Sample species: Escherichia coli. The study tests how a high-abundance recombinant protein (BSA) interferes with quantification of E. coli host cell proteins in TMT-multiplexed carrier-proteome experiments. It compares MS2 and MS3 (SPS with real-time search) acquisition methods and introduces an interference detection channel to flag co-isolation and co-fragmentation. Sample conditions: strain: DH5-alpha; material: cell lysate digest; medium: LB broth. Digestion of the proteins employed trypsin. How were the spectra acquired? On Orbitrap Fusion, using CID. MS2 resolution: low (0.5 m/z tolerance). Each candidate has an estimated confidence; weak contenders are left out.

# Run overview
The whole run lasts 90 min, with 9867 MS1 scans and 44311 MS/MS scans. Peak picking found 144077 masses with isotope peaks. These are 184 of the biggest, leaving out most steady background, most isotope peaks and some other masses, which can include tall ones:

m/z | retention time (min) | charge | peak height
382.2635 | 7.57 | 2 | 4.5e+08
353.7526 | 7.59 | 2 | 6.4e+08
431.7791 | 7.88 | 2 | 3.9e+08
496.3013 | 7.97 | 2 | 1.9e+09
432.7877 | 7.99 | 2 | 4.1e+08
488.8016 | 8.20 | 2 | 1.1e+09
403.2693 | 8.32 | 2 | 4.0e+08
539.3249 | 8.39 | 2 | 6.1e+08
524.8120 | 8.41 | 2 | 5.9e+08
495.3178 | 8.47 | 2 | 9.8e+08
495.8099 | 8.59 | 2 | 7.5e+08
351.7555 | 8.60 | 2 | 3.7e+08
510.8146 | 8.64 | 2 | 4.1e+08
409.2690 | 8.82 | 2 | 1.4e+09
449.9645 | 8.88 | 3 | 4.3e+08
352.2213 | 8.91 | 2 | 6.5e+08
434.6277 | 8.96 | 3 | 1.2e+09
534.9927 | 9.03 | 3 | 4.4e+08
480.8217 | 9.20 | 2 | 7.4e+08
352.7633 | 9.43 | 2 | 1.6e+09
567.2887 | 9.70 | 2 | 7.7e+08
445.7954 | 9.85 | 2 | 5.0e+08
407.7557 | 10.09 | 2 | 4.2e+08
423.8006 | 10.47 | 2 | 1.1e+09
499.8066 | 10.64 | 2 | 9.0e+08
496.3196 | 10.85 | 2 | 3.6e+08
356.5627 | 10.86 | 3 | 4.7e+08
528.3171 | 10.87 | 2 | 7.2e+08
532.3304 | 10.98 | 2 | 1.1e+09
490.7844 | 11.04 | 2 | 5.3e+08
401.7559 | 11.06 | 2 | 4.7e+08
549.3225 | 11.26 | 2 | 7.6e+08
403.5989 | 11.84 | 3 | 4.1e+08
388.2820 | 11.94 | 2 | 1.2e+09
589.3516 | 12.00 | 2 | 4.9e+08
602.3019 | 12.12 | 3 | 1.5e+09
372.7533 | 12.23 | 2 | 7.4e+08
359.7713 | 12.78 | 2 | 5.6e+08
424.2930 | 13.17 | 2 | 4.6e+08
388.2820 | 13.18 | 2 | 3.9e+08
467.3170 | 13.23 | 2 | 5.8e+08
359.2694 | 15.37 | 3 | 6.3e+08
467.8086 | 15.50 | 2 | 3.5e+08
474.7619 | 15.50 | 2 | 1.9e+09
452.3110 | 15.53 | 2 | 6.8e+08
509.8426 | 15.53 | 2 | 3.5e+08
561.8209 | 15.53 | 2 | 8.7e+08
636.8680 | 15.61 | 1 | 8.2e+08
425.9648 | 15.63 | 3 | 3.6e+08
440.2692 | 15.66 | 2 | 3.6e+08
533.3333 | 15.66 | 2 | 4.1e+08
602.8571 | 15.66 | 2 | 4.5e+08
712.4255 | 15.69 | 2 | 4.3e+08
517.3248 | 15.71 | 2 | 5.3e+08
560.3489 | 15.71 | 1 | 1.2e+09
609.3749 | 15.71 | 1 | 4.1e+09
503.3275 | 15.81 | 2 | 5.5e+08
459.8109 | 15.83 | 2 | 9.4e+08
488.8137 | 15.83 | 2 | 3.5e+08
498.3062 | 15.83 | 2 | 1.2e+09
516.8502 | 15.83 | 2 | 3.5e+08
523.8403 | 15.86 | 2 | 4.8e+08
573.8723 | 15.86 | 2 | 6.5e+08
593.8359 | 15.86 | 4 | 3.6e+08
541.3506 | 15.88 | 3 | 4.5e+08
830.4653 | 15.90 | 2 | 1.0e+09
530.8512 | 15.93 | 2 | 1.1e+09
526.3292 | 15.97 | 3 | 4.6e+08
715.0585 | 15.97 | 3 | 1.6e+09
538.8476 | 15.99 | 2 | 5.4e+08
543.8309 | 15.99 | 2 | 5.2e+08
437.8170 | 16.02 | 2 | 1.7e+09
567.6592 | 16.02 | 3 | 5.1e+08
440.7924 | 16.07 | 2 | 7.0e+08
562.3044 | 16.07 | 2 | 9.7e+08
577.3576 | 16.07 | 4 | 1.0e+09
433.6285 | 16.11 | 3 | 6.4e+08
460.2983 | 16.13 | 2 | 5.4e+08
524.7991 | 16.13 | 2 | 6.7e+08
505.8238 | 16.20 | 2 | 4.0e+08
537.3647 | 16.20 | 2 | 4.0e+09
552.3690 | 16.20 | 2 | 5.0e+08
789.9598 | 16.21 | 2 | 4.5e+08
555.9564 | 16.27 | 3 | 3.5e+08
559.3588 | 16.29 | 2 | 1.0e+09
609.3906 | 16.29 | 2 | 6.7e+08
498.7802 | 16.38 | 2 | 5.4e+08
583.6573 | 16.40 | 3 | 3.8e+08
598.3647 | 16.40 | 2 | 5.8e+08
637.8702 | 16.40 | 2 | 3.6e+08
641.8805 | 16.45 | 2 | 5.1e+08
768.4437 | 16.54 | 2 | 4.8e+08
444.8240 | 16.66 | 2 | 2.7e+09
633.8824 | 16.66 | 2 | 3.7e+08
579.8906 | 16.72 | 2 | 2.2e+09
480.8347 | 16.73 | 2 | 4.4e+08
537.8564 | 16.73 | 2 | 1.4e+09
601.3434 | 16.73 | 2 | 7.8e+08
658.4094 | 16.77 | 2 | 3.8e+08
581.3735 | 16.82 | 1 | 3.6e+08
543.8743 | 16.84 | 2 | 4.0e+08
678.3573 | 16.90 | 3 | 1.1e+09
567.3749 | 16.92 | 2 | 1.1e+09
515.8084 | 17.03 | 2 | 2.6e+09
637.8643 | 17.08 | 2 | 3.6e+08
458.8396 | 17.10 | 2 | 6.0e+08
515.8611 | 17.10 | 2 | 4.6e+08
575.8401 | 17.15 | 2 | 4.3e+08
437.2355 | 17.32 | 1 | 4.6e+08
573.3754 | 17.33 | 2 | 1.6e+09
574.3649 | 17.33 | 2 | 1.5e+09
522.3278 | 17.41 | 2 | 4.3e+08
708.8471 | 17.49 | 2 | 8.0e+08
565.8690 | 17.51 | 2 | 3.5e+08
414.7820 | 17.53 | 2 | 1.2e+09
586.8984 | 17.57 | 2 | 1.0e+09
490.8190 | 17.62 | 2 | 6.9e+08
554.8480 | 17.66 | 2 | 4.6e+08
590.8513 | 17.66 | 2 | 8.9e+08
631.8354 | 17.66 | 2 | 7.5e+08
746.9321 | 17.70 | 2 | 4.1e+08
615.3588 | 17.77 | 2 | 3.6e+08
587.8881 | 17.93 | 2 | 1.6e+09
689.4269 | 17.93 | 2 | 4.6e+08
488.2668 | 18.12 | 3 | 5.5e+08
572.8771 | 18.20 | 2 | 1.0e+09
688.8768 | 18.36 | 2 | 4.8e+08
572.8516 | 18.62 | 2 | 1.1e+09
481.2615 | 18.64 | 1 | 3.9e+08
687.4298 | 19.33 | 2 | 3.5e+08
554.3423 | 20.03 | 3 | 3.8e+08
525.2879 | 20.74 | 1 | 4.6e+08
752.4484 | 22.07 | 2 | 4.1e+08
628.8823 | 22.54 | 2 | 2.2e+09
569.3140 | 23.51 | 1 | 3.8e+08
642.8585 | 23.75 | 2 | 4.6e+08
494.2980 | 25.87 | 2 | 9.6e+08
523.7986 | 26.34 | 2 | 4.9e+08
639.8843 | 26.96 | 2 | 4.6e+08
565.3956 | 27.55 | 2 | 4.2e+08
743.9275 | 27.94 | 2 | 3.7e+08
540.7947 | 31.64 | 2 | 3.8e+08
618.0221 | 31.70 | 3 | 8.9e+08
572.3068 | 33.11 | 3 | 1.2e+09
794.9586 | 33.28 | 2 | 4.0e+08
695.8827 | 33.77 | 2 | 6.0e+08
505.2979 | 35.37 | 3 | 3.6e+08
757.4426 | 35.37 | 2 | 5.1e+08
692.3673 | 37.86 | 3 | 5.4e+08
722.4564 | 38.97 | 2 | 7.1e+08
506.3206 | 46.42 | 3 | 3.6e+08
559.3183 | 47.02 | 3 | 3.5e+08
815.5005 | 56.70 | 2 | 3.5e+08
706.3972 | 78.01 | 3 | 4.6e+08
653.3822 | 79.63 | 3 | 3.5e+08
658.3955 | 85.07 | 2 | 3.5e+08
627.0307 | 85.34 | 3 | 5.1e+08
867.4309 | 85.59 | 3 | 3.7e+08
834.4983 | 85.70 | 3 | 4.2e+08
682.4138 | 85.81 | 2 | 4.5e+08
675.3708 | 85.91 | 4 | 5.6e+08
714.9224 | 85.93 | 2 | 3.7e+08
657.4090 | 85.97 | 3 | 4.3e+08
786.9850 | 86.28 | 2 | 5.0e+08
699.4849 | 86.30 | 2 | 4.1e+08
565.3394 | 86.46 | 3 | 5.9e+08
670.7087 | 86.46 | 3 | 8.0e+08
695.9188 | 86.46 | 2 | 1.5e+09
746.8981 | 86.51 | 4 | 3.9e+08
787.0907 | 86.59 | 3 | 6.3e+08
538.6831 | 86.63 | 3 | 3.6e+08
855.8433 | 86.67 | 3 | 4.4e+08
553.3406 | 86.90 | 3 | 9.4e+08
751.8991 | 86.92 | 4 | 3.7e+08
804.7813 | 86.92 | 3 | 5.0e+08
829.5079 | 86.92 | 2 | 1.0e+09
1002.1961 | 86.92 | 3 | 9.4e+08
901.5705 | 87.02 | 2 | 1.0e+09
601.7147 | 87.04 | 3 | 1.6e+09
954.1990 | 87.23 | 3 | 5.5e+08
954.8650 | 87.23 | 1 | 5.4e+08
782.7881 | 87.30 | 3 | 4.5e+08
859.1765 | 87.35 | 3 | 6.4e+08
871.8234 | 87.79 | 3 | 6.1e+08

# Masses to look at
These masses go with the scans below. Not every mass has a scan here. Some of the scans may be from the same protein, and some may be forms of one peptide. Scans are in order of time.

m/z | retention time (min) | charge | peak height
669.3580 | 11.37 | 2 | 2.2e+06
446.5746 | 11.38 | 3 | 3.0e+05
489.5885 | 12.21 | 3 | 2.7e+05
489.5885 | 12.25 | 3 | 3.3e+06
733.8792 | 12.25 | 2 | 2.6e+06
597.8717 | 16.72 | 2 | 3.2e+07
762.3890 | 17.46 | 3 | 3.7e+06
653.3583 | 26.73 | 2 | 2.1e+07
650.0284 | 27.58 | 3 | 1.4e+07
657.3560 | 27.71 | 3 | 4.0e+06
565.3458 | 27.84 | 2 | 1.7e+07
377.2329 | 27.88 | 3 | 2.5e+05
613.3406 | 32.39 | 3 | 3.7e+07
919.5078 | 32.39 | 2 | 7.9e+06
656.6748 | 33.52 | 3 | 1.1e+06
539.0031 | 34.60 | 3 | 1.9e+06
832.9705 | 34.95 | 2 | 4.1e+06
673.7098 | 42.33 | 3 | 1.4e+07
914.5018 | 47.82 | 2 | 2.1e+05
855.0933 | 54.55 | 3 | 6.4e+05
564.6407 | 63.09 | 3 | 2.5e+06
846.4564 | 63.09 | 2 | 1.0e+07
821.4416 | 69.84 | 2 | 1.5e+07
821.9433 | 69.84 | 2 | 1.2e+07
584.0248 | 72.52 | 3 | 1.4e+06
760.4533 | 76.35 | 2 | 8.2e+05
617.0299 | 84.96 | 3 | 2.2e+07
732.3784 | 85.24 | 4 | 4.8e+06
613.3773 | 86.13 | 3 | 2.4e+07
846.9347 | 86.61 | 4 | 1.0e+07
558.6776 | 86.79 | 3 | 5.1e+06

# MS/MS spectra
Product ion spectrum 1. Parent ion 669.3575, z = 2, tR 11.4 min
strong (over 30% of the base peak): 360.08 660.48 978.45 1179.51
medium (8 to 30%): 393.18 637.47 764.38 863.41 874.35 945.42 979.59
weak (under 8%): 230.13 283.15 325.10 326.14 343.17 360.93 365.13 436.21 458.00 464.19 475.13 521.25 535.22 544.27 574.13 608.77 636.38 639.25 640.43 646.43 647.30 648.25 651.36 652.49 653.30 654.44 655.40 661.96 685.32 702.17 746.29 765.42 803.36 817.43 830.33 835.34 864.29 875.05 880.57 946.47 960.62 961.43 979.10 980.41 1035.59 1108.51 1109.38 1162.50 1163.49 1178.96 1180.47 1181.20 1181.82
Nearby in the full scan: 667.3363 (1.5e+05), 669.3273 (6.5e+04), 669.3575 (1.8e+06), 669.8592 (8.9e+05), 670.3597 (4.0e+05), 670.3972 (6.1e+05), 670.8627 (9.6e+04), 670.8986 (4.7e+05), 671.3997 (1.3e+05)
Peak assignments: 360.08 -> y3 +GQR | 475.13 -> y4 +D | 803.36 -> y7 +TQV | 874.35 -> y8 +A | 945.42 -> y9 +A | 393.18 -> b1 +(tmt)-Y | 464.19 -> b2 +A | 535.22 -> b3 +A | 636.38 -> b4 +T | 764.38 -> b5 +Q | 863.41 -> b6 +V | 978.45 -> b7 +D | 1035.59 -> b8 +G | 1163.49 -> b9 +Q | 746.29 -> b5-H2O | 961.43 -> b7-NH3 | 365.13 -> a1 | 660.48 -> p-H2O(2+) | 360.93 -> y3 M+1 | 765.42 -> b5 M+1 | 864.29 -> b6 M+1 | 946.47 -> y9 M+1
What it could be:
* (tmt)-YAATQVDGQR - very high, 99%

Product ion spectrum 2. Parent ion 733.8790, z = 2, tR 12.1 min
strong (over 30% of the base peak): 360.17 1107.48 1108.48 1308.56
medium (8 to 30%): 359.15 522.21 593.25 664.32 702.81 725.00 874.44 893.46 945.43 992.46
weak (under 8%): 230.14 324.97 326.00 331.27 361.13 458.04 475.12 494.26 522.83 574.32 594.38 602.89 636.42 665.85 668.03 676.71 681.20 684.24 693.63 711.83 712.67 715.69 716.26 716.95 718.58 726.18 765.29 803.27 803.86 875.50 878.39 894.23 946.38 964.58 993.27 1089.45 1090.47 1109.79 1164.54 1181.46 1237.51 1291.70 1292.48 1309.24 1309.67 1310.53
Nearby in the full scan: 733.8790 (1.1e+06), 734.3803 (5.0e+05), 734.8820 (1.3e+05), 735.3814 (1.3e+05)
Relative to scan 1, this peptide measures about 129.04 Da heavier. Shared peaks include scan 1's y3, y4, y7, y8 and y9. Moved by the same mass: that scan's b1 to 522.21 (b2 here), b2 to 593.25 (b3 here), b3 to 664.32 (b4 here), b4 to 765.29 (b5 here), b5 to 893.46 (b6 here).
Peak assignments: 360.17 -> y3 +GQR | 475.12 -> y4 +D | 574.32 -> y5 +V | 803.27 -> y7 +TQ | 874.44 -> y8 +A | 945.43 -> y9 +A | 1108.48 -> y10 +Y | 359.15 -> b1 +(tmt)-E | 522.21 -> b2 +Y | 593.25 -> b3 +A | 664.32 -> b4 +A | 765.29 -> b5 +T | 893.46 -> b6 +Q | 992.46 -> b7 +V | 1107.48 -> b8 +D | 1164.54 -> b9 +G | 1292.48 -> b10 +Q | 1089.45 -> b8-H2O | 331.27 -> a1 | 494.26 -> a2 | 725.00 -> p-H2O(2+) | 361.13 -> y3 M+1 | 594.38 -> b3 M+1 | 946.38 -> y9 M+1 | 993.27 -> b7 M+1
What it could be:
* (tmt)-EYAATQVDGQR - very high, 99%

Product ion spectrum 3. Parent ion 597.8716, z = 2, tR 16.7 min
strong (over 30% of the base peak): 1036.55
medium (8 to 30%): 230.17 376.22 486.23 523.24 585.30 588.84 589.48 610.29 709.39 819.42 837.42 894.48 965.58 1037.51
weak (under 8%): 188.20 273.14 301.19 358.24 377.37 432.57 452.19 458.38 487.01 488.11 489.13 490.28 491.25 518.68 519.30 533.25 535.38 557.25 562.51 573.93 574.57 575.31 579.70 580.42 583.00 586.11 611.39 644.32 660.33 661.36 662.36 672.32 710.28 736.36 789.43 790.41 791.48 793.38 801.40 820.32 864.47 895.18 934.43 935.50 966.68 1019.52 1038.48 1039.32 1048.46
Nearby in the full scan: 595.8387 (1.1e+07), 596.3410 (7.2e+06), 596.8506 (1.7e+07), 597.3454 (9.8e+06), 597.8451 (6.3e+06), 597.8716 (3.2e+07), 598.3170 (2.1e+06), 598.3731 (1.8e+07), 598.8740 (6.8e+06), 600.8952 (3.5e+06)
Peak assignments: 376.22 -> y1 +K(tmt) | 523.24 -> y2 +F | 610.29 -> y3 +S | 709.39 -> y4 +V | 837.42 -> y5 +Q | 894.48 -> y6 +G | 301.19 -> b1 +(tmt)-A | 486.23 -> b3 +GQ | 585.30 -> b4 +V | 672.32 -> b5 +S | 819.42 -> b6 +F | 801.40 -> b6-H2O | 273.14 -> a1 | 458.38 -> a3 | 588.84 -> p-H2O(2+) | 377.37 -> y1 M+1 | 586.11 -> b4 M+1 | 611.39 -> y3 M+1 | 710.28 -> y4 M+1 | 820.32 -> b6 M+1
What it could be:
* (tmt)-AGQVSFK(tmt) - very high, 99%

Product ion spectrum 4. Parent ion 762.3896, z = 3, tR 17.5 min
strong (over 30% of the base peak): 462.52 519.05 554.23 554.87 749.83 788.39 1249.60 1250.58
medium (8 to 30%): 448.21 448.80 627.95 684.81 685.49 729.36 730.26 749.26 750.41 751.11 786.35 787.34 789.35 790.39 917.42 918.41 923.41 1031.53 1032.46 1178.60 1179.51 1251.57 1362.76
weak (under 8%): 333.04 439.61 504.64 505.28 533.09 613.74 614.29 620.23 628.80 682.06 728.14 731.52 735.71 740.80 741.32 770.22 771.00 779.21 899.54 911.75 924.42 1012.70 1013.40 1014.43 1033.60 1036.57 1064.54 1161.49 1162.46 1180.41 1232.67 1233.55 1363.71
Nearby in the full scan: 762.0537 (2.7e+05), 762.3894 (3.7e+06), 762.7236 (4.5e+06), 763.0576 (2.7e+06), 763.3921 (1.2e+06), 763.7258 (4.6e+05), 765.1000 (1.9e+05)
Peak assignments: 333.04 -> y3 +ASR | 620.23 -> y6 +SSL | 788.39 -> y8 +PA | 917.42 -> y9 +E | 1031.53 -> y10 +N | 1178.60 -> y11 +F | 1249.60 -> y12 +A | 1362.76 -> y13 +I | 682.06 -> y13(2+) | 614.29 -> b5 | 729.36 -> b6 +D | 786.35 -> b7 +G | 923.41 -> b8 +H | 462.52 -> b8(2+) | 1036.57 -> b9 +I | 519.05 -> b9(2+) | 554.23 -> b10(2+) +A | 627.95 -> b11(2+) +F | 684.81 -> b12(2+) +N | 749.83 -> b13(2+) +E | 1012.70 -> b19(2+) | 899.54 -> y9-H2O | 1014.43 -> y10-NH3 | 730.26 -> b6 M+1 | 787.34 -> b7 M+1 | 789.35 -> y8 M+1 | 918.41 -> y9 M+1 | 924.42 -> b8 M+1 | 1032.46 -> y10 M+1 | 1179.51 -> y11 M+1 | 1250.58 -> y12 M+1 | 1363.71 -> y13 M+1
What it could be:
* (tmt)-GGVGNDGHIAFNEPASSLASR - very high, 99%

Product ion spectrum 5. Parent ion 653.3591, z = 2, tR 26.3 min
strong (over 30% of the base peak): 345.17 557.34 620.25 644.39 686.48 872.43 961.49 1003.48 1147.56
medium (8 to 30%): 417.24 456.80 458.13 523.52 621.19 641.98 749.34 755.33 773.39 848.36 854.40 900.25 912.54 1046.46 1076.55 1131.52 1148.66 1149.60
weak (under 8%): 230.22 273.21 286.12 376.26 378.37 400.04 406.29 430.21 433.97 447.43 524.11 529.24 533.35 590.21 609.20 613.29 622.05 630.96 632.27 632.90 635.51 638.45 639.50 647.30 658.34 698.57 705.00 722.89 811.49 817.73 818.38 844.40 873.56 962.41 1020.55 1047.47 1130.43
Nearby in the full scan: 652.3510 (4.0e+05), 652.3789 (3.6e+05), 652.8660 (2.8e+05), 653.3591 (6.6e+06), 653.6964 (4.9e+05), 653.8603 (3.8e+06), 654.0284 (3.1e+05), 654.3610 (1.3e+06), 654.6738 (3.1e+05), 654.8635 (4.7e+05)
Peak assignments: 533.35 -> y4 | 620.25 -> y5 +S | 749.34 -> y6 +E | 848.36 -> y7 +V | 961.49 -> y8 +L | 345.17 -> b1 +(tmt)-D | 458.13 -> b2 +L | 557.34 -> b3 +V | 686.48 -> b4 +E | 773.39 -> b5 +S | 872.43 -> b6 +V | 1003.48 -> b7 +M | 1131.52 -> b8 +Q | 286.12 -> y2-NH3 | 417.24 -> y3-NH3 | 755.33 -> b5-H2O | 854.40 -> b6-H2O | 430.21 -> a2 | 529.24 -> a3 | 658.34 -> a4 | 644.39 -> p-H2O(2+) | 621.19 -> y5 M+1 | 873.56 -> b6 M+1 | 962.41 -> y8 M+1
What it could be:
* (tmt)-DLVESVMQR - very high, 99%

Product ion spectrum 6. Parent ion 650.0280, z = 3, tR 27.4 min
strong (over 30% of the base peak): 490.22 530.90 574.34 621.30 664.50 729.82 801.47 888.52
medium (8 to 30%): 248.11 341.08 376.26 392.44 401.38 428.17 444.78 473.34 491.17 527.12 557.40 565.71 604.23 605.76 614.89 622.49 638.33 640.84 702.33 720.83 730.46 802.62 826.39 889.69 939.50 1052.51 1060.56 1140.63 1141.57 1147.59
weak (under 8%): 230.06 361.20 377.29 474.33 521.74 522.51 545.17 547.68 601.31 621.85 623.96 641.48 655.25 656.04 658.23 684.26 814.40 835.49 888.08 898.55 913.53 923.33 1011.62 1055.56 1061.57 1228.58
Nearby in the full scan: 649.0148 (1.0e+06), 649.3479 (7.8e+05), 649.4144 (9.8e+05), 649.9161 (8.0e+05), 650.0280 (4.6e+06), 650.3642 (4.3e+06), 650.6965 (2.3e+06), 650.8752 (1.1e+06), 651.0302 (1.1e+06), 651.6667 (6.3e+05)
Peak assignments: 376.26 -> y1 +K(tmt) | 490.22 -> y2 +N | 621.30 -> y3 +M | 835.49 -> y5 +DV | 1060.56 -> y7 +PQ | 530.90 -> y7(2+) | 1147.59 -> y8 +S | 574.34 -> y8(2+) | 623.96 -> y9(2+) +V | 601.31 -> b4 | 702.33 -> b5 +T | 801.47 -> b6 +V | 401.38 -> b6(2+) | 888.52 -> b7 +S | 444.78 -> b7(2+) | 557.40 -> b9(2+) +PQ | 1228.58 -> b10 +D | 664.50 -> b11(2+) +V | 729.82 -> b12(2+) +M | 604.23 -> y3-NH3 | 521.74 -> y7-H2O(2+) | 605.76 -> b10-H2O(2+) | 655.25 -> b11-H2O(2+) | 720.83 -> b12-H2O(2+) | 473.34 -> y2-NH3 or y6-H2O(2+) | 614.89 -> b10(2+) or y9-H2O(2+) | 377.29 -> y1 M+1 | 491.17 -> y2 M+1 | 802.62 -> b6 M+1 | 889.69 -> b7 M+1 | 1061.57 -> y7 M+1
What it could be:
* (tmt)-SIGNTVSPQDVMNK(tmt) - very high, 99%

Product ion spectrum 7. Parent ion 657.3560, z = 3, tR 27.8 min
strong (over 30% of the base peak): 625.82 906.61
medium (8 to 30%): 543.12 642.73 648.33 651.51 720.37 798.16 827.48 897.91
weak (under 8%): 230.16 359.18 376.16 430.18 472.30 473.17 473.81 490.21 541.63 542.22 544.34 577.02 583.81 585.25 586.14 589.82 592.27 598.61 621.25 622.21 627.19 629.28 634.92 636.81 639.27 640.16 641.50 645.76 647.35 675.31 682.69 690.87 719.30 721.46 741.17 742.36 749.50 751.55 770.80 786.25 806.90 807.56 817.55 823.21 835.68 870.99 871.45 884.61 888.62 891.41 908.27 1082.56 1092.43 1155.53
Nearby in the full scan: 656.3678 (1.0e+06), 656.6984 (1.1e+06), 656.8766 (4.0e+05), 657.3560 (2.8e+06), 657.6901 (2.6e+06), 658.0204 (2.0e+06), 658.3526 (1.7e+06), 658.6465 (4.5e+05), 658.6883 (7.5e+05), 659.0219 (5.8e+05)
Against scan 6, the neutral mass is about 21.98 Da heavier. The peaks in common include that scan's b7, y1, y2 and y3. Shifted by that mass, divided by the ion's charge: scan 6's b11(2+) to 675.31, y7 to 1082.56, y8(2+) to 585.25, y9(2+) to 634.92.
Peak assignments: 376.16 -> y1 +K(tmt) | 490.21 -> y2 +N | 621.25 -> y3 +M | 720.37 -> y4 +V | 1082.56 -> y7 +PQD(na) | 585.25 -> y8(2+) +S | 634.92 -> y9(2+) +V | 742.36 -> y11(2+) +NT | 827.48 -> y13(2+) +IG | 888.62 -> b7 | 625.82 -> b10(2+) +PQD(na) | 675.31 -> b11(2+) +V | 798.16 -> b13(2+) +MN | 472.30 -> y2-H2O | 651.51 -> p-H2O(3+) | 622.21 -> y3 M+1 | 721.46 -> y4 M+1
What it could be:
* (tmt)-SIGNTVSPQDVMNK(tmt) with a sodium ion in place of a proton (+21.982 Da); the site is not settled - high, 90%

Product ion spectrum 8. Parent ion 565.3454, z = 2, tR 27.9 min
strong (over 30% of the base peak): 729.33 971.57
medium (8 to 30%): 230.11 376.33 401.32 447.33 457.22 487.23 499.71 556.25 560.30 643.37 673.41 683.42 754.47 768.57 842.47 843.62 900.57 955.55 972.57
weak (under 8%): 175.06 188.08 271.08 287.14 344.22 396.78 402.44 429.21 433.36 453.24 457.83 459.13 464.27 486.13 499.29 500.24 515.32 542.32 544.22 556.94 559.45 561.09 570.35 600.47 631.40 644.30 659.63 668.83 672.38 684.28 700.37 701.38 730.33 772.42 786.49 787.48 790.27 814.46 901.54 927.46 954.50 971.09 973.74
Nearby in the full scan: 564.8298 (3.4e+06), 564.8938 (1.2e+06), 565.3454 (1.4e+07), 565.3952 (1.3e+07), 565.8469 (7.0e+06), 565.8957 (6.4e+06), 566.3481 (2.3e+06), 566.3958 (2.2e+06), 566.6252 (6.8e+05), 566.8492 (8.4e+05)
Peak assignments: 175.06 -> y1 +R | 401.32 -> y3 +LL | 643.37 -> y5 +LE | 772.42 -> y6 +E | 287.14 -> b1 +(tmt)-G | 487.23 -> b3 +AE | 600.47 -> b4 +L | 729.33 -> b5 +E | 842.47 -> b6 +L | 955.55 -> b7 +L | 271.08 -> y2-NH3 | 754.47 -> y6-H2O | 459.13 -> a3 | 701.38 -> a5 | 927.46 -> a7 | 556.25 -> p-H2O(2+) | 402.44 -> y3 M+1 | 644.30 -> y5 M+1 | 730.33 -> b5 M+1
What it could be:
* (tmt)-GAELELLR - very high, 99%

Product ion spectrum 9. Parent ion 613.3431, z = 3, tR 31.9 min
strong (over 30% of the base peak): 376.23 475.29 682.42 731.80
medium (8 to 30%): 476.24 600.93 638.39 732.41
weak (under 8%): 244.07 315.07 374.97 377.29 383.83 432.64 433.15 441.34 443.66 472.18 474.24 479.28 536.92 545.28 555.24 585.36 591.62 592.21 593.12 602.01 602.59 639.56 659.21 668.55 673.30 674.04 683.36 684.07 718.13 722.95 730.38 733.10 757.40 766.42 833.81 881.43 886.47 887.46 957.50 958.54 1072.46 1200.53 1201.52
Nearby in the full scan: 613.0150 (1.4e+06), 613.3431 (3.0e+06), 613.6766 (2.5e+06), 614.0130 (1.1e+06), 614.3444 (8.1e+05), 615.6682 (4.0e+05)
Peak assignments: 376.23 -> y1 +K(tmt) | 475.29 -> y2 +V | 638.39 -> y3 +Y | 684.07 -> y10(2+) | 585.36 -> b3 +(tmt)-EIL | 886.47 -> b6 +GDE | 443.66 -> b6(2+) | 957.50 -> b7 +A | 479.28 -> b7(2+) | 1072.46 -> b8 +D | 536.92 -> b8(2+) | 1200.53 -> b9 +Q | 600.93 -> b9(2+) | 682.42 -> b10(2+) +Y | 731.80 -> b11(2+) +V | 673.30 -> b10-H2O(2+) | 722.95 -> b11-H2O(2+) | 377.29 -> y1 M+1 | 476.24 -> y2 M+1 | 639.56 -> y3 M+1 | 887.46 -> b6 M+1 | 958.54 -> b7 M+1 | 1201.52 -> b9 M+1
What it could be:
* (tmt)-EILGDEADQYVK(tmt) - very high, 99%

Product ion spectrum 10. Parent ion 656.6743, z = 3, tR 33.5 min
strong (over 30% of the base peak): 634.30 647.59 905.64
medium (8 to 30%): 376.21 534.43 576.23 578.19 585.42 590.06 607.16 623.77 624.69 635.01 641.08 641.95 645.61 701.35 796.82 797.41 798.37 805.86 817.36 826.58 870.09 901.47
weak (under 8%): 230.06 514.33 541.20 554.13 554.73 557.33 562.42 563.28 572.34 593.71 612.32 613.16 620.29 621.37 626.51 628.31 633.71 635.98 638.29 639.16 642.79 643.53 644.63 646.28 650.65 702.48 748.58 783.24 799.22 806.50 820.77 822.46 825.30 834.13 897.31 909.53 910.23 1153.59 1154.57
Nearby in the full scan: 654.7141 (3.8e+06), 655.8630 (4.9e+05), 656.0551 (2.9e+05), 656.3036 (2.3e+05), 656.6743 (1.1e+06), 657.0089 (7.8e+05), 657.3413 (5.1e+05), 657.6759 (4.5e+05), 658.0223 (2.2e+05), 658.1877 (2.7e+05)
Peak assignments: 376.21 -> y1 +K(tmt) | 817.36 -> y4 +YYD | 534.43 -> y6(2+) +VE(na) | 634.30 -> y8(2+) +AE | 826.58 -> y12(2+) | 572.34 -> b4 | 701.35 -> b5 +E | 901.47 -> b7 +AE | 576.23 -> b9(2+) +VE(na) | 796.82 -> b12(2+) +YYD | 702.48 -> b5 M+1
What it could be:
* (tmt)-SALAEAEVEYYDK(tmt), carrying a sodium ion in place of a proton (+21.982 Da) at an undetermined site - high, 90%

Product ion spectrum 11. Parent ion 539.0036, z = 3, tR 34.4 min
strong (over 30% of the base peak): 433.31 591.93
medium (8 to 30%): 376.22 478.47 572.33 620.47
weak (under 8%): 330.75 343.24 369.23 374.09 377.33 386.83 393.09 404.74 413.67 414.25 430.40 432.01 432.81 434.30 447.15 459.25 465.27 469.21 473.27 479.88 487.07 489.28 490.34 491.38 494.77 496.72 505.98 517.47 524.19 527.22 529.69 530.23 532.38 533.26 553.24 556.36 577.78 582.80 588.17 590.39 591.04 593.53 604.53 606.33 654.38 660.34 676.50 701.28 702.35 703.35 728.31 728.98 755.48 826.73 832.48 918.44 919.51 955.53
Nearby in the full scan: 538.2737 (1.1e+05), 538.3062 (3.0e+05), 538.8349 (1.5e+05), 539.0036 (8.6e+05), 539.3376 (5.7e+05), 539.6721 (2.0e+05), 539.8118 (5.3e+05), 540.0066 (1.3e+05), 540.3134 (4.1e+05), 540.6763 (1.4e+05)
Peak assignments: 376.22 -> y1 +K(tmt) | 433.31 -> y2 +G | 532.38 -> y3 +V | 343.24 -> b1 +(tmt)-I | 755.48 -> b5 | 826.73 -> b6 +A | 478.47 -> b7(2+) +E | 591.93 -> b9(2+) +QV | 620.47 -> b10(2+) +G | 377.33 -> y1 M+1 | 434.30 -> y2 M+1 | 533.26 -> y3 M+1
What it could be:
* (tmt)-IPLTTAEQVGK(tmt) - very high, 99%

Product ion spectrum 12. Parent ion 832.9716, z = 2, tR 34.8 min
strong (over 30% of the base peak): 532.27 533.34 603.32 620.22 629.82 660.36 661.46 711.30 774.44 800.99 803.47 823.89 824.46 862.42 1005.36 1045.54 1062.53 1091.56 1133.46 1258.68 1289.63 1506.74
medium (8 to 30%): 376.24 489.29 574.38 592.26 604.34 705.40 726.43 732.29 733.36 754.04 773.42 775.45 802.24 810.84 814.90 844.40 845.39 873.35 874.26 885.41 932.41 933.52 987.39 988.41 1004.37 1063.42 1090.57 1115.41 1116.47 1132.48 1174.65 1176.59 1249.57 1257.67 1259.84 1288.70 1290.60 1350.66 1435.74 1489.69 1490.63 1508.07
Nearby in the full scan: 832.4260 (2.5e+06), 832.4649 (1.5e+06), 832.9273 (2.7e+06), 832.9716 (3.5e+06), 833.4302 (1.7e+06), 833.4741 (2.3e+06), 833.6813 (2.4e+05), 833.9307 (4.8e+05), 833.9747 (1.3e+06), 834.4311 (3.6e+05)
Peak assignments: 376.24 -> y1 +K(tmt) | 489.29 -> y2 +I | 732.29 -> y4 +EN | 803.47 -> y5 +A | 932.41 -> y6 +E | 1045.54 -> y7 +L | 1174.65 -> y8 +E | 1288.70 -> y9 +N | 620.22 -> b3 +(tmt)-FNE | 733.36 -> b4 +L | 862.42 -> b5 +E | 1062.53 -> b7 +AE | 1176.59 -> b8 +N | 1289.63 -> b9 +I | 844.40 -> b5-H2O | 845.39 -> b5-NH3 | 592.26 -> a3 | 705.40 -> a4 | 603.32 -> y3 or b3-NH3 | 823.89 -> p-H2O(2+) | 1063.42 -> b7 M+1 | 1290.60 -> b9 M+1
What it could be:
* (tmt)-FNELEAENIK(tmt) - very high, 99%

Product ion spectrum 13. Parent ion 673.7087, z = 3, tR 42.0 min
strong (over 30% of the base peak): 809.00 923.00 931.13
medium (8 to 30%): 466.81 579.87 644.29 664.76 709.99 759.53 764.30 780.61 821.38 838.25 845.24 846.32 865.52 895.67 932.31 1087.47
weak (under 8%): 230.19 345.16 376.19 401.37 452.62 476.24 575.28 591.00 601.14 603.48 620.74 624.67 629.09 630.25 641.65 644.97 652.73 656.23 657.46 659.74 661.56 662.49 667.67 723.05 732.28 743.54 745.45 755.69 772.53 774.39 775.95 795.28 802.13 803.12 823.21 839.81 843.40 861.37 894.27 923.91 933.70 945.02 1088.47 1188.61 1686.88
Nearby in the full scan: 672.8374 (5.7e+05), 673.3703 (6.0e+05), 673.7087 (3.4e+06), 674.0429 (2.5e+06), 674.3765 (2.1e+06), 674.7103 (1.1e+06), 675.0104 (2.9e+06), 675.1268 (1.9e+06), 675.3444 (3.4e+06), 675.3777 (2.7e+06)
Peak assignments: 601.14 -> y5 | 732.28 -> y6 +M | 861.37 -> y7 +E | 1087.47 -> y9 +PE | 723.05 -> y10(2+) +K(tmt) | 772.53 -> y11(2+) +V | 838.25 -> y12(2+) +M | 345.16 -> b1 +(tmt)-D | 476.24 -> b2 +M | 575.28 -> b3 +V | 466.81 -> b4(2+) +K(tmt) | 579.87 -> b6(2+) +PE | 644.29 -> b7(2+) +E | 709.99 -> b8(2+) +M | 759.53 -> b9(2+) +V | 809.00 -> b10(2+) +V | 865.52 -> b11(2+) +L | 923.00 -> b12(2+) +D | 843.40 -> y7-H2O | 1088.47 -> y9 M+1
What it could be:
* (tmt)-DMVK(tmt)PEEMVVLDR - very high, 99%

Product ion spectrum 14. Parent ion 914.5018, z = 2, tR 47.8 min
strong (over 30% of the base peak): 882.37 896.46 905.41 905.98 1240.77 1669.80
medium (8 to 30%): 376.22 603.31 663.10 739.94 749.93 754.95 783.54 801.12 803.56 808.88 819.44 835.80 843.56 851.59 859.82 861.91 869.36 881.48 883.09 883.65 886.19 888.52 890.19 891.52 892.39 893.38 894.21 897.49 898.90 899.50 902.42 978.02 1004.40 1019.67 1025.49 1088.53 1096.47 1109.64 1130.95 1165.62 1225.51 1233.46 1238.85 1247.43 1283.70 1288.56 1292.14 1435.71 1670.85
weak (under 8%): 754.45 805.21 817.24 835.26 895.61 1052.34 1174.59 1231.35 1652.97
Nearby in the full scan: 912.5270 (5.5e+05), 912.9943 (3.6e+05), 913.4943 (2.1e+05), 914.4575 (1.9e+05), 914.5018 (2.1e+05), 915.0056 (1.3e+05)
Against scan 12, this peptide measures about 163.06 Da heavier. Recurring here: scan 12's y1, y5, y8 and y9. Moved by the same mass: scan 12's b4 to 896.46 (b5 here), b5 to 1025.49 (b6 here), b7 to 1225.51 (b8 here).
Peak assignments: 376.22 -> y1 +K(tmt) | 603.31 -> y3 +NI | 803.56 -> y5 +AE | 1174.59 -> y8 +ELE | 1288.56 -> y9 +N | 1435.71 -> y10 +F | 896.46 -> b5 | 1025.49 -> b6 +E | 1096.47 -> b7 +A | 1225.51 -> b8 +E | 905.41 -> p-H2O(2+) | 897.49 -> b5 M+1
What it could be:
* (tmt)-YFNELEAENIK(tmt) - very high, 99%

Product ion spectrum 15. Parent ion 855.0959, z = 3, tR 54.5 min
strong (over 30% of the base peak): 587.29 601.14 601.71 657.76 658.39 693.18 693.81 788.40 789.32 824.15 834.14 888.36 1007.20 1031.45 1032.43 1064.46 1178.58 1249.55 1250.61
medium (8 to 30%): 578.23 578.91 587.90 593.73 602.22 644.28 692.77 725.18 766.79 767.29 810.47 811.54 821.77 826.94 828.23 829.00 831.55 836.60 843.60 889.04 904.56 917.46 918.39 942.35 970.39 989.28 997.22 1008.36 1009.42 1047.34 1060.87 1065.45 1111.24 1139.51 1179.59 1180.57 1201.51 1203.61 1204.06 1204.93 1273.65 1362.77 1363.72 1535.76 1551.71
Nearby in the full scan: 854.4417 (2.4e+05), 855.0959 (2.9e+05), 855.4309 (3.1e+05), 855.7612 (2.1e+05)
Compared with scan 4, the neutral mass is about 278.12 Da heavier. Shared peaks include that scan's y8, y9, y10, y11, y12 and y13. Moved by the same mass, divided by the ion's charge: scan 4's b7 to 1064.46 (b9 here), b8 to 1201.51 (b10 here), b8(2+) to 601.14 (b10(2+) here), b9(2+) to 657.76 (b11(2+) here), b10(2+) to 693.18 (b12(2+) here).
Peak assignments: 788.40 -> y8 | 917.46 -> y9 +E | 1031.45 -> y10 +N | 1178.58 -> y11 +F | 1249.55 -> y12 +A | 1362.77 -> y13 +I | 836.60 -> y16(2+) +DGH | 1064.46 -> b9 | 1201.51 -> b10 +H | 601.14 -> b10(2+) | 657.76 -> b11(2+) +I | 693.18 -> b12(2+) +A | 766.79 -> b13(2+) +F | 824.15 -> b14(2+) +N | 888.36 -> b15(2+) +E | 789.32 -> y8 M+1 | 1032.43 -> y10 M+1 | 1065.45 -> b9 M+1 | 1179.59 -> y11 M+1 | 1250.61 -> y12 M+1
What it could be:
* (tmt)-FMGGVGNDGHIAFNEPASSLASR - high, 90%

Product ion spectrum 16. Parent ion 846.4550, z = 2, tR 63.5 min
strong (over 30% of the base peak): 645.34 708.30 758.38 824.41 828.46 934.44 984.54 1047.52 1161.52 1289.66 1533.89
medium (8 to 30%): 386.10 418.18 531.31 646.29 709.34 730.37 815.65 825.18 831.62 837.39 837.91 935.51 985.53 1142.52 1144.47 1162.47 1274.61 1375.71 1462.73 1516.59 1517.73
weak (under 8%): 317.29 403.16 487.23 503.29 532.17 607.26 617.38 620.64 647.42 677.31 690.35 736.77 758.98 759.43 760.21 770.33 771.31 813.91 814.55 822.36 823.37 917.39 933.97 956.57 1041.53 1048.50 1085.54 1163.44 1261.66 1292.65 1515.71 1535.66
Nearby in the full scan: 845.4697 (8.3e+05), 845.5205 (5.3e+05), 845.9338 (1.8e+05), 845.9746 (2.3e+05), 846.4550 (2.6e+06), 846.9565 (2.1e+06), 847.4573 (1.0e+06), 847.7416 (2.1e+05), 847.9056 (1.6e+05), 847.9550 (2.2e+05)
Peak assignments: 403.16 -> y3 +PMR | 607.26 -> y5 +GF | 708.30 -> y6 +T | 934.44 -> y8 +PE | 1047.52 -> y9 +L | 1161.52 -> y10 +N | 1274.61 -> y11 +L | 1375.71 -> y12 +T | 317.29 -> b1 +(tmt)-S | 418.18 -> b2 +T | 531.31 -> b3 +L | 645.34 -> b4 +N | 758.38 -> b5 +L | 984.54 -> b7 +PE | 1085.54 -> b8 +T | 1142.52 -> b9 +G | 1289.66 -> b10 +F | 386.10 -> y3-NH3 | 690.35 -> y6-H2O | 917.39 -> y8-NH3 | 1144.47 -> y10-NH3 | 503.29 -> a3 | 617.38 -> a4 | 730.37 -> a5 | 956.57 -> a7 | 1261.66 -> a10 | 646.29 -> b4 M+1 | 709.34 -> y6 M+1 | 935.51 -> y8 M+1 | 985.53 -> b7 M+1 | 1048.50 -> y9 M+1 | 1162.47 -> y10 M+1
What it could be:
* (tmt)-STLNLPETGFPMR - very high, 99%

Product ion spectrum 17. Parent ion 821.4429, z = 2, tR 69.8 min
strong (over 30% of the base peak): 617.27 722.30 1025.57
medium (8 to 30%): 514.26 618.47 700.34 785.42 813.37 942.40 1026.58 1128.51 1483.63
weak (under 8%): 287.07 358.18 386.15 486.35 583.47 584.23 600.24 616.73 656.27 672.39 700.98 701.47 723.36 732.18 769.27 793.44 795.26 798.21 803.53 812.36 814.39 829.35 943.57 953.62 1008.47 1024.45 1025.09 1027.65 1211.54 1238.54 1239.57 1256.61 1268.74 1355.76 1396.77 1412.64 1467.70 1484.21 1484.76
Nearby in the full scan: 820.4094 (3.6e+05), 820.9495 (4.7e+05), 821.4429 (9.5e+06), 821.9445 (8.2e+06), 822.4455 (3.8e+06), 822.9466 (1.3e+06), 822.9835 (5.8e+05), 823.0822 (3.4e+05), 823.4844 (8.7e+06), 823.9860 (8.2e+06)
Peak assignments: 617.27 -> y5 | 829.35 -> y7 +PD | 942.40 -> y8 +I | 1128.51 -> y9 +W | 1256.61 -> y10 +Q | 386.15 -> b2 +(tmt)-GV | 514.26 -> b3 +Q | 700.34 -> b4 +W | 813.37 -> b5 +I | 1025.57 -> b7 +PD | 1211.54 -> b8 +W | 1467.70 -> b11 +GQA | 600.24 -> y5-NH3 | 1238.54 -> y10-H2O | 1239.57 -> y10-NH3 | 1008.47 -> b7-NH3 | 358.18 -> a2 | 672.39 -> a4 | 785.42 -> a5 | 618.47 -> y5 M+1 | 814.39 -> b5 M+1 | 943.57 -> y8 M+1 | 1026.58 -> b7 M+1
What it could be:
* (tmt)-GVQWIPDWGQAR - very high, 99%

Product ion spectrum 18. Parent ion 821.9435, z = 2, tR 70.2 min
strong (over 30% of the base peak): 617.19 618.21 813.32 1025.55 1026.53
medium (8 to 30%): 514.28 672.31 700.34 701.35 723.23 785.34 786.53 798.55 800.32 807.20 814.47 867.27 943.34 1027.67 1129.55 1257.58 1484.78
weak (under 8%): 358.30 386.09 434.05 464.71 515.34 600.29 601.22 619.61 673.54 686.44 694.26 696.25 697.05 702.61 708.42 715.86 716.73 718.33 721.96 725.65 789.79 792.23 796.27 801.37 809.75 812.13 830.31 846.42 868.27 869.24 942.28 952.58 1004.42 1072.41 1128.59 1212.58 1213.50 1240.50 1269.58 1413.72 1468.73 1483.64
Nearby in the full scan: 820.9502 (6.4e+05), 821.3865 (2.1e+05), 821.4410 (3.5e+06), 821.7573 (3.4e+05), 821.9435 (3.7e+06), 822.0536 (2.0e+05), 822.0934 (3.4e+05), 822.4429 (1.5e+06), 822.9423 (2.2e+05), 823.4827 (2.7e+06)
Peak assignments: 830.31 -> y7 | 943.34 -> y8 +I | 1129.55 -> y9 +W | 1257.58 -> y10 +Q | 386.09 -> b2 +(tmt)-GV | 514.28 -> b3 +Q | 700.34 -> b4 +W | 1025.55 -> b7 +IPD | 1468.73 -> b11 | 600.29 -> y5-H2O | 1240.50 -> y10-NH3 | 672.31 -> a4 | 785.34 -> a5 | 515.34 -> b3 M+1
What it could be:
* (tmt)-GVQWIPDWGQ(deam)AR - low, 45%

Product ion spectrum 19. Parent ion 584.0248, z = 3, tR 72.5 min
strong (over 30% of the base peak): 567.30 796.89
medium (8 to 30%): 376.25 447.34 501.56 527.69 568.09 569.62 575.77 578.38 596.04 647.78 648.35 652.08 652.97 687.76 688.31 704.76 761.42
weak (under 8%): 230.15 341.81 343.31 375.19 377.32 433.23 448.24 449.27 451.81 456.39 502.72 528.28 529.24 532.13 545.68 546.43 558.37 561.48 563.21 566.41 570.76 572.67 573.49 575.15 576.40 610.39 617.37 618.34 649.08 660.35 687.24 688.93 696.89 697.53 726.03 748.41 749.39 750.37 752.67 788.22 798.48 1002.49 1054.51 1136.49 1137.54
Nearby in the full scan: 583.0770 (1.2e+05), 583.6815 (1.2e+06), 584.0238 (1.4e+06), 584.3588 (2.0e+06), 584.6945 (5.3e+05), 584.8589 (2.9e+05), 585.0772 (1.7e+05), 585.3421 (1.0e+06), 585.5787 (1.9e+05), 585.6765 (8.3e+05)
Peak assignments: no assignments
What it could be: no confident match

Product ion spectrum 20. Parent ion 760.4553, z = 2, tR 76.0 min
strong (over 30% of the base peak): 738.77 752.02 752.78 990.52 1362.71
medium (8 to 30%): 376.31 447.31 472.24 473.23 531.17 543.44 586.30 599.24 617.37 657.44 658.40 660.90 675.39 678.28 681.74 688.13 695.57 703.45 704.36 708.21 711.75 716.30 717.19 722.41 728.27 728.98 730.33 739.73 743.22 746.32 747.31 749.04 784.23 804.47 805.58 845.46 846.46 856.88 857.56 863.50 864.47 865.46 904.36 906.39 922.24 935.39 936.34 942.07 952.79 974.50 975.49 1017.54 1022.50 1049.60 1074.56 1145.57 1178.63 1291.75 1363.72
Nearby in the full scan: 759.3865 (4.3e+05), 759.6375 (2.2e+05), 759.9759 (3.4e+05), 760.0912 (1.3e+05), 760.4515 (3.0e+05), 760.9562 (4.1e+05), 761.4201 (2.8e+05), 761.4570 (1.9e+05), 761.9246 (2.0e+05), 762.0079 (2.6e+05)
Peak assignments: 376.31 -> y1 +K(tmt) | 447.31 -> y2 +A | 675.39 -> y4 +EV | 804.47 -> y5 +E | 935.39 -> y6 +M | 472.24 -> b2 +(tmt)-LE | 716.30 -> b4 +LM | 845.46 -> b5 +E | 974.50 -> b6 +E | 657.44 -> y4-H2O
What it could be:
* (tmt)-LELMEEVAK(tmt) - high, 85%

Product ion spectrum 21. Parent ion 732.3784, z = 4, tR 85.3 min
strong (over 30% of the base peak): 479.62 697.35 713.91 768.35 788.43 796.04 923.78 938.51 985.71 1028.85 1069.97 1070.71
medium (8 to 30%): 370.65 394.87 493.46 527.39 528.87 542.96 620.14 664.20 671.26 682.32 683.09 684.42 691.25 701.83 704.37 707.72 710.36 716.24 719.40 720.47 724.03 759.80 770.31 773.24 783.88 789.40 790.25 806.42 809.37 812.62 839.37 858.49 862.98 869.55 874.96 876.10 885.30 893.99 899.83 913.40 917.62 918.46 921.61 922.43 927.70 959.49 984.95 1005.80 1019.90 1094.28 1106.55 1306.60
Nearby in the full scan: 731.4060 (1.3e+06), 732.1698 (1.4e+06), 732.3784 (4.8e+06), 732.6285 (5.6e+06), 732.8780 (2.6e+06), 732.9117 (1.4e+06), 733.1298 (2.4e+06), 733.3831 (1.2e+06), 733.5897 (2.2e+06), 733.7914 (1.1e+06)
Against scan 15, the neutral mass is about 363.22 Da heavier. Shared peaks include that scan's y8 and y9. Moved by the same mass, divided by the ion's charge: scan 15's b11(2+) to 839.37 (b14(2+) here), b12(2+) to 874.96 (b15(2+) here), b14(2+) to 1005.80 (b17(2+) here), b15(2+) to 1069.97 (b18(2+) here).
Peak assignments: 620.14 -> y6 | 691.25 -> y7 +A | 788.43 -> y8 +P | 394.87 -> y8(2+) | 917.62 -> y9 +E | 682.32 -> y13(2+) | 1028.85 -> y21(2+) | 1094.28 -> y22(2+) +M | 370.65 -> b4(2+) | 985.71 -> b7 +MGG | 493.46 -> b7(2+) | 542.96 -> b8(2+) +V | 839.37 -> b14(2+) | 874.96 -> b15(2+) +A | 1005.80 -> b17(2+) +FN | 1069.97 -> b18(2+) +E | 713.91 -> b18(3+) | 789.40 -> y8 M+1
What it could be:
* (tmt)-IHLFMGGVGNDGHIAFNEPASSLASR - very high, 99%

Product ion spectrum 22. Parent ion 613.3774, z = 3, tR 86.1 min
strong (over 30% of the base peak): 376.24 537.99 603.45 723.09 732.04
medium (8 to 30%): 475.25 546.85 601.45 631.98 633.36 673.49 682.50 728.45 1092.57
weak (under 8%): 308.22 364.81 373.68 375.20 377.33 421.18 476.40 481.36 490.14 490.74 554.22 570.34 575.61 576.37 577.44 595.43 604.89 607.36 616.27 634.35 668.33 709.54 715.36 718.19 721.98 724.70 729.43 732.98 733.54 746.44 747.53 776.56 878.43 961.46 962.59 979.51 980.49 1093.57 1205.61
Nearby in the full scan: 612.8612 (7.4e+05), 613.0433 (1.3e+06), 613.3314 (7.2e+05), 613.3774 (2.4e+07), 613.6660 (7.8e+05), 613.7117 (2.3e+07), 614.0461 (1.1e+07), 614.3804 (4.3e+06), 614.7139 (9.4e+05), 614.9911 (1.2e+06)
Peak assignments: 376.24 -> y1 +K(tmt) | 475.25 -> y2 +V | 576.37 -> y3 +T | 633.36 -> y4 +G | 746.44 -> y5 +L | 878.43 -> b6 | 979.51 -> b7 +T | 490.14 -> b7(2+) | 1092.57 -> b8 +I | 546.85 -> b8(2+) | 1205.61 -> b9 +L | 603.45 -> b9(2+) | 631.98 -> b10(2+) +G | 682.50 -> b11(2+) +T | 732.04 -> b12(2+) +V | 616.27 -> y4-NH3 | 728.45 -> y5-H2O | 961.46 -> b7-H2O | 537.99 -> b8-H2O(2+) | 673.49 -> b11-H2O(2+) | 723.09 -> b12-H2O(2+) | 377.33 -> y1 M+1 | 476.40 -> y2 M+1 | 577.44 -> y3 M+1 | 634.35 -> y4 M+1 | 747.53 -> y5 M+1 | 962.59 -> b7-H2O M+1 | 980.49 -> b7 M+1 | 1093.57 -> b8 M+1
What it could be:
* (tmt)-IGVTDYTILGTVK(tmt) - very high, 99%

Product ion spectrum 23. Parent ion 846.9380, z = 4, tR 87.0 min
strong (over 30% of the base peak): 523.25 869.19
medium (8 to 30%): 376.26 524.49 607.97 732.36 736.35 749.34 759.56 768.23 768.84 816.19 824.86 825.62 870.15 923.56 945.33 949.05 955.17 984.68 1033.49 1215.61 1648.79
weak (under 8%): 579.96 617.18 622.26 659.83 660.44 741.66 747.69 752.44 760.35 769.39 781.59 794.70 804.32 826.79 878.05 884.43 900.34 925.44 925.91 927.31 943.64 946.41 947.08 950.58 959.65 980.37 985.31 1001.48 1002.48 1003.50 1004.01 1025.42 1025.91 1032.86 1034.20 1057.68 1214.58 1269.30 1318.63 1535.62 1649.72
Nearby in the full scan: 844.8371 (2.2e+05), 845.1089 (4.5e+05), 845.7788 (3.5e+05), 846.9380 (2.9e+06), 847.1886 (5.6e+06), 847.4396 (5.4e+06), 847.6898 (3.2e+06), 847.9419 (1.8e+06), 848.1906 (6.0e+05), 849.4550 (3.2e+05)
Peak assignments: 376.26 -> y1 +K(tmt) | 523.25 -> y2 +F | 622.26 -> y3 +V | 736.35 -> y4 +N | 659.83 -> y10(2+) | 869.19 -> y14(2+) | 925.44 -> y15(2+) +L | 1057.68 -> y17(2+) +TY | 749.34 -> b7 | 945.33 -> b9 +PV | 1002.48 -> b10 +G | 1214.58 -> b12 +PD | 607.97 -> b12(2+) | 1535.62 -> b15 +GTY | 768.23 -> b15(2+) | 1648.79 -> b16 +L | 824.86 -> b16(2+) | 1034.20 -> b20(2+) | 617.18 -> b6-H2O | 759.56 -> b15-H2O(2+) | 732.36 -> b7-NH3 or y11-H2O(2+) | 946.41 -> b9 M+1 | 1649.72 -> b16 M+1
What it could be:
* YGLETANPVGPDGTYLPGTYPTLDGVNVFK(tmt) - high, 90%

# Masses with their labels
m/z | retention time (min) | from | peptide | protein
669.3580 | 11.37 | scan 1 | (tmt)-YAATQVDGQR | ileS
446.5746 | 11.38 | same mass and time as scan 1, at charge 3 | (tmt)-YAATQVDGQR | ileS
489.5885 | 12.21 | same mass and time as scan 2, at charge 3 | (tmt)-EYAATQVDGQR | ileS
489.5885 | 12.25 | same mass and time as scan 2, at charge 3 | (tmt)-EYAATQVDGQR | ileS
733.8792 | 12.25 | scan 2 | (tmt)-EYAATQVDGQR | ileS
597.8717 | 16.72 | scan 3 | (tmt)-AGQVSFK(tmt) | nagB
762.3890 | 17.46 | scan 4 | (tmt)-GGVGNDGHIAFNEPASSLASR | nagB
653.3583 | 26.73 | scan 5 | (tmt)-DLVESVMQR | ileS
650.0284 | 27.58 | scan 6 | (tmt)-SIGNTVSPQDVMNK(tmt) | ileS
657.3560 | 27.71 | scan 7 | (tmt)-SIGNTVSPQDVMNK(tmt) plus a sodium ion in place of a proton (+21.982 Da), site not determined | ileS
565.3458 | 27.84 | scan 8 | (tmt)-GAELELLR | ileS
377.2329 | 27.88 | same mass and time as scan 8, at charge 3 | (tmt)-GAELELLR | ileS
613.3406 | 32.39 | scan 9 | (tmt)-EILGDEADQYVK(tmt) | ileS
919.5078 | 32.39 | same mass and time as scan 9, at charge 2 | (tmt)-EILGDEADQYVK(tmt) | ileS
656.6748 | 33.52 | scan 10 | (tmt)-SALAEAEVEYYDK(tmt) + a sodium ion in place of a proton (+21.982 Da) (site open) | ileS
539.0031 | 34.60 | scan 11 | (tmt)-IPLTTAEQVGK(tmt) | nagB
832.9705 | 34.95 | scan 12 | (tmt)-FNELEAENIK(tmt) | nagB
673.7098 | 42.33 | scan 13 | (tmt)-DMVK(tmt)PEEMVVLDR | ileS
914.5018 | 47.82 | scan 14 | (tmt)-YFNELEAENIK(tmt) | nagB
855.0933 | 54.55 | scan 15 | (tmt)-FMGGVGNDGHIAFNEPASSLASR | nagB
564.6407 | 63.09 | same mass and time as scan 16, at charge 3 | (tmt)-STLNLPETGFPMR | ileS
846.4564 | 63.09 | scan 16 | (tmt)-STLNLPETGFPMR | ileS
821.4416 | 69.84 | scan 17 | (tmt)-GVQWIPDWGQAR | ileS
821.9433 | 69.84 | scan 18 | (tmt)-GVQWIPDWGQ(deam)AR (only a guess) | ileS, if the peptide is right
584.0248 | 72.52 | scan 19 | unassigned | -
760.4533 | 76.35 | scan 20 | (tmt)-LELMEEVAK(tmt) | ileS
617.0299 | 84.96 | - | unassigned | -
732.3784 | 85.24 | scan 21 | (tmt)-IHLFMGGVGNDGHIAFNEPASSLASR | nagB
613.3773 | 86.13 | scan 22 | (tmt)-IGVTDYTILGTVK(tmt) | ileS
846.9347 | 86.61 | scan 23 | YGLETANPVGPDGTYLPGTYPTLDGVNVFK(tmt) | ileS
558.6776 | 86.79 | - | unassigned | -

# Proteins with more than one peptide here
- Scans 1, 2, 5, 6, 7, 8, 9, 10, 13, 16, 17, 20, 22 and 23: 13 peptides of Isoleucine--tRNA ligase (ileS, P00956). These scans cover residues 6-18, 128-138, 193-205, 276-305, 349-378, 440-451, 490-498, 515-526, 606-619 and 674-686 of its 938 residues. Scan 18 may belong here too.
- Scans 3, 4, 11, 12, 14, 15 and 21: 7 peptides of Glucosamine-6-phosphate deaminase (nagB, P0A760). These scans cover residues 4-14, 58-64, 131-156 and 254-264 of its 266 residues.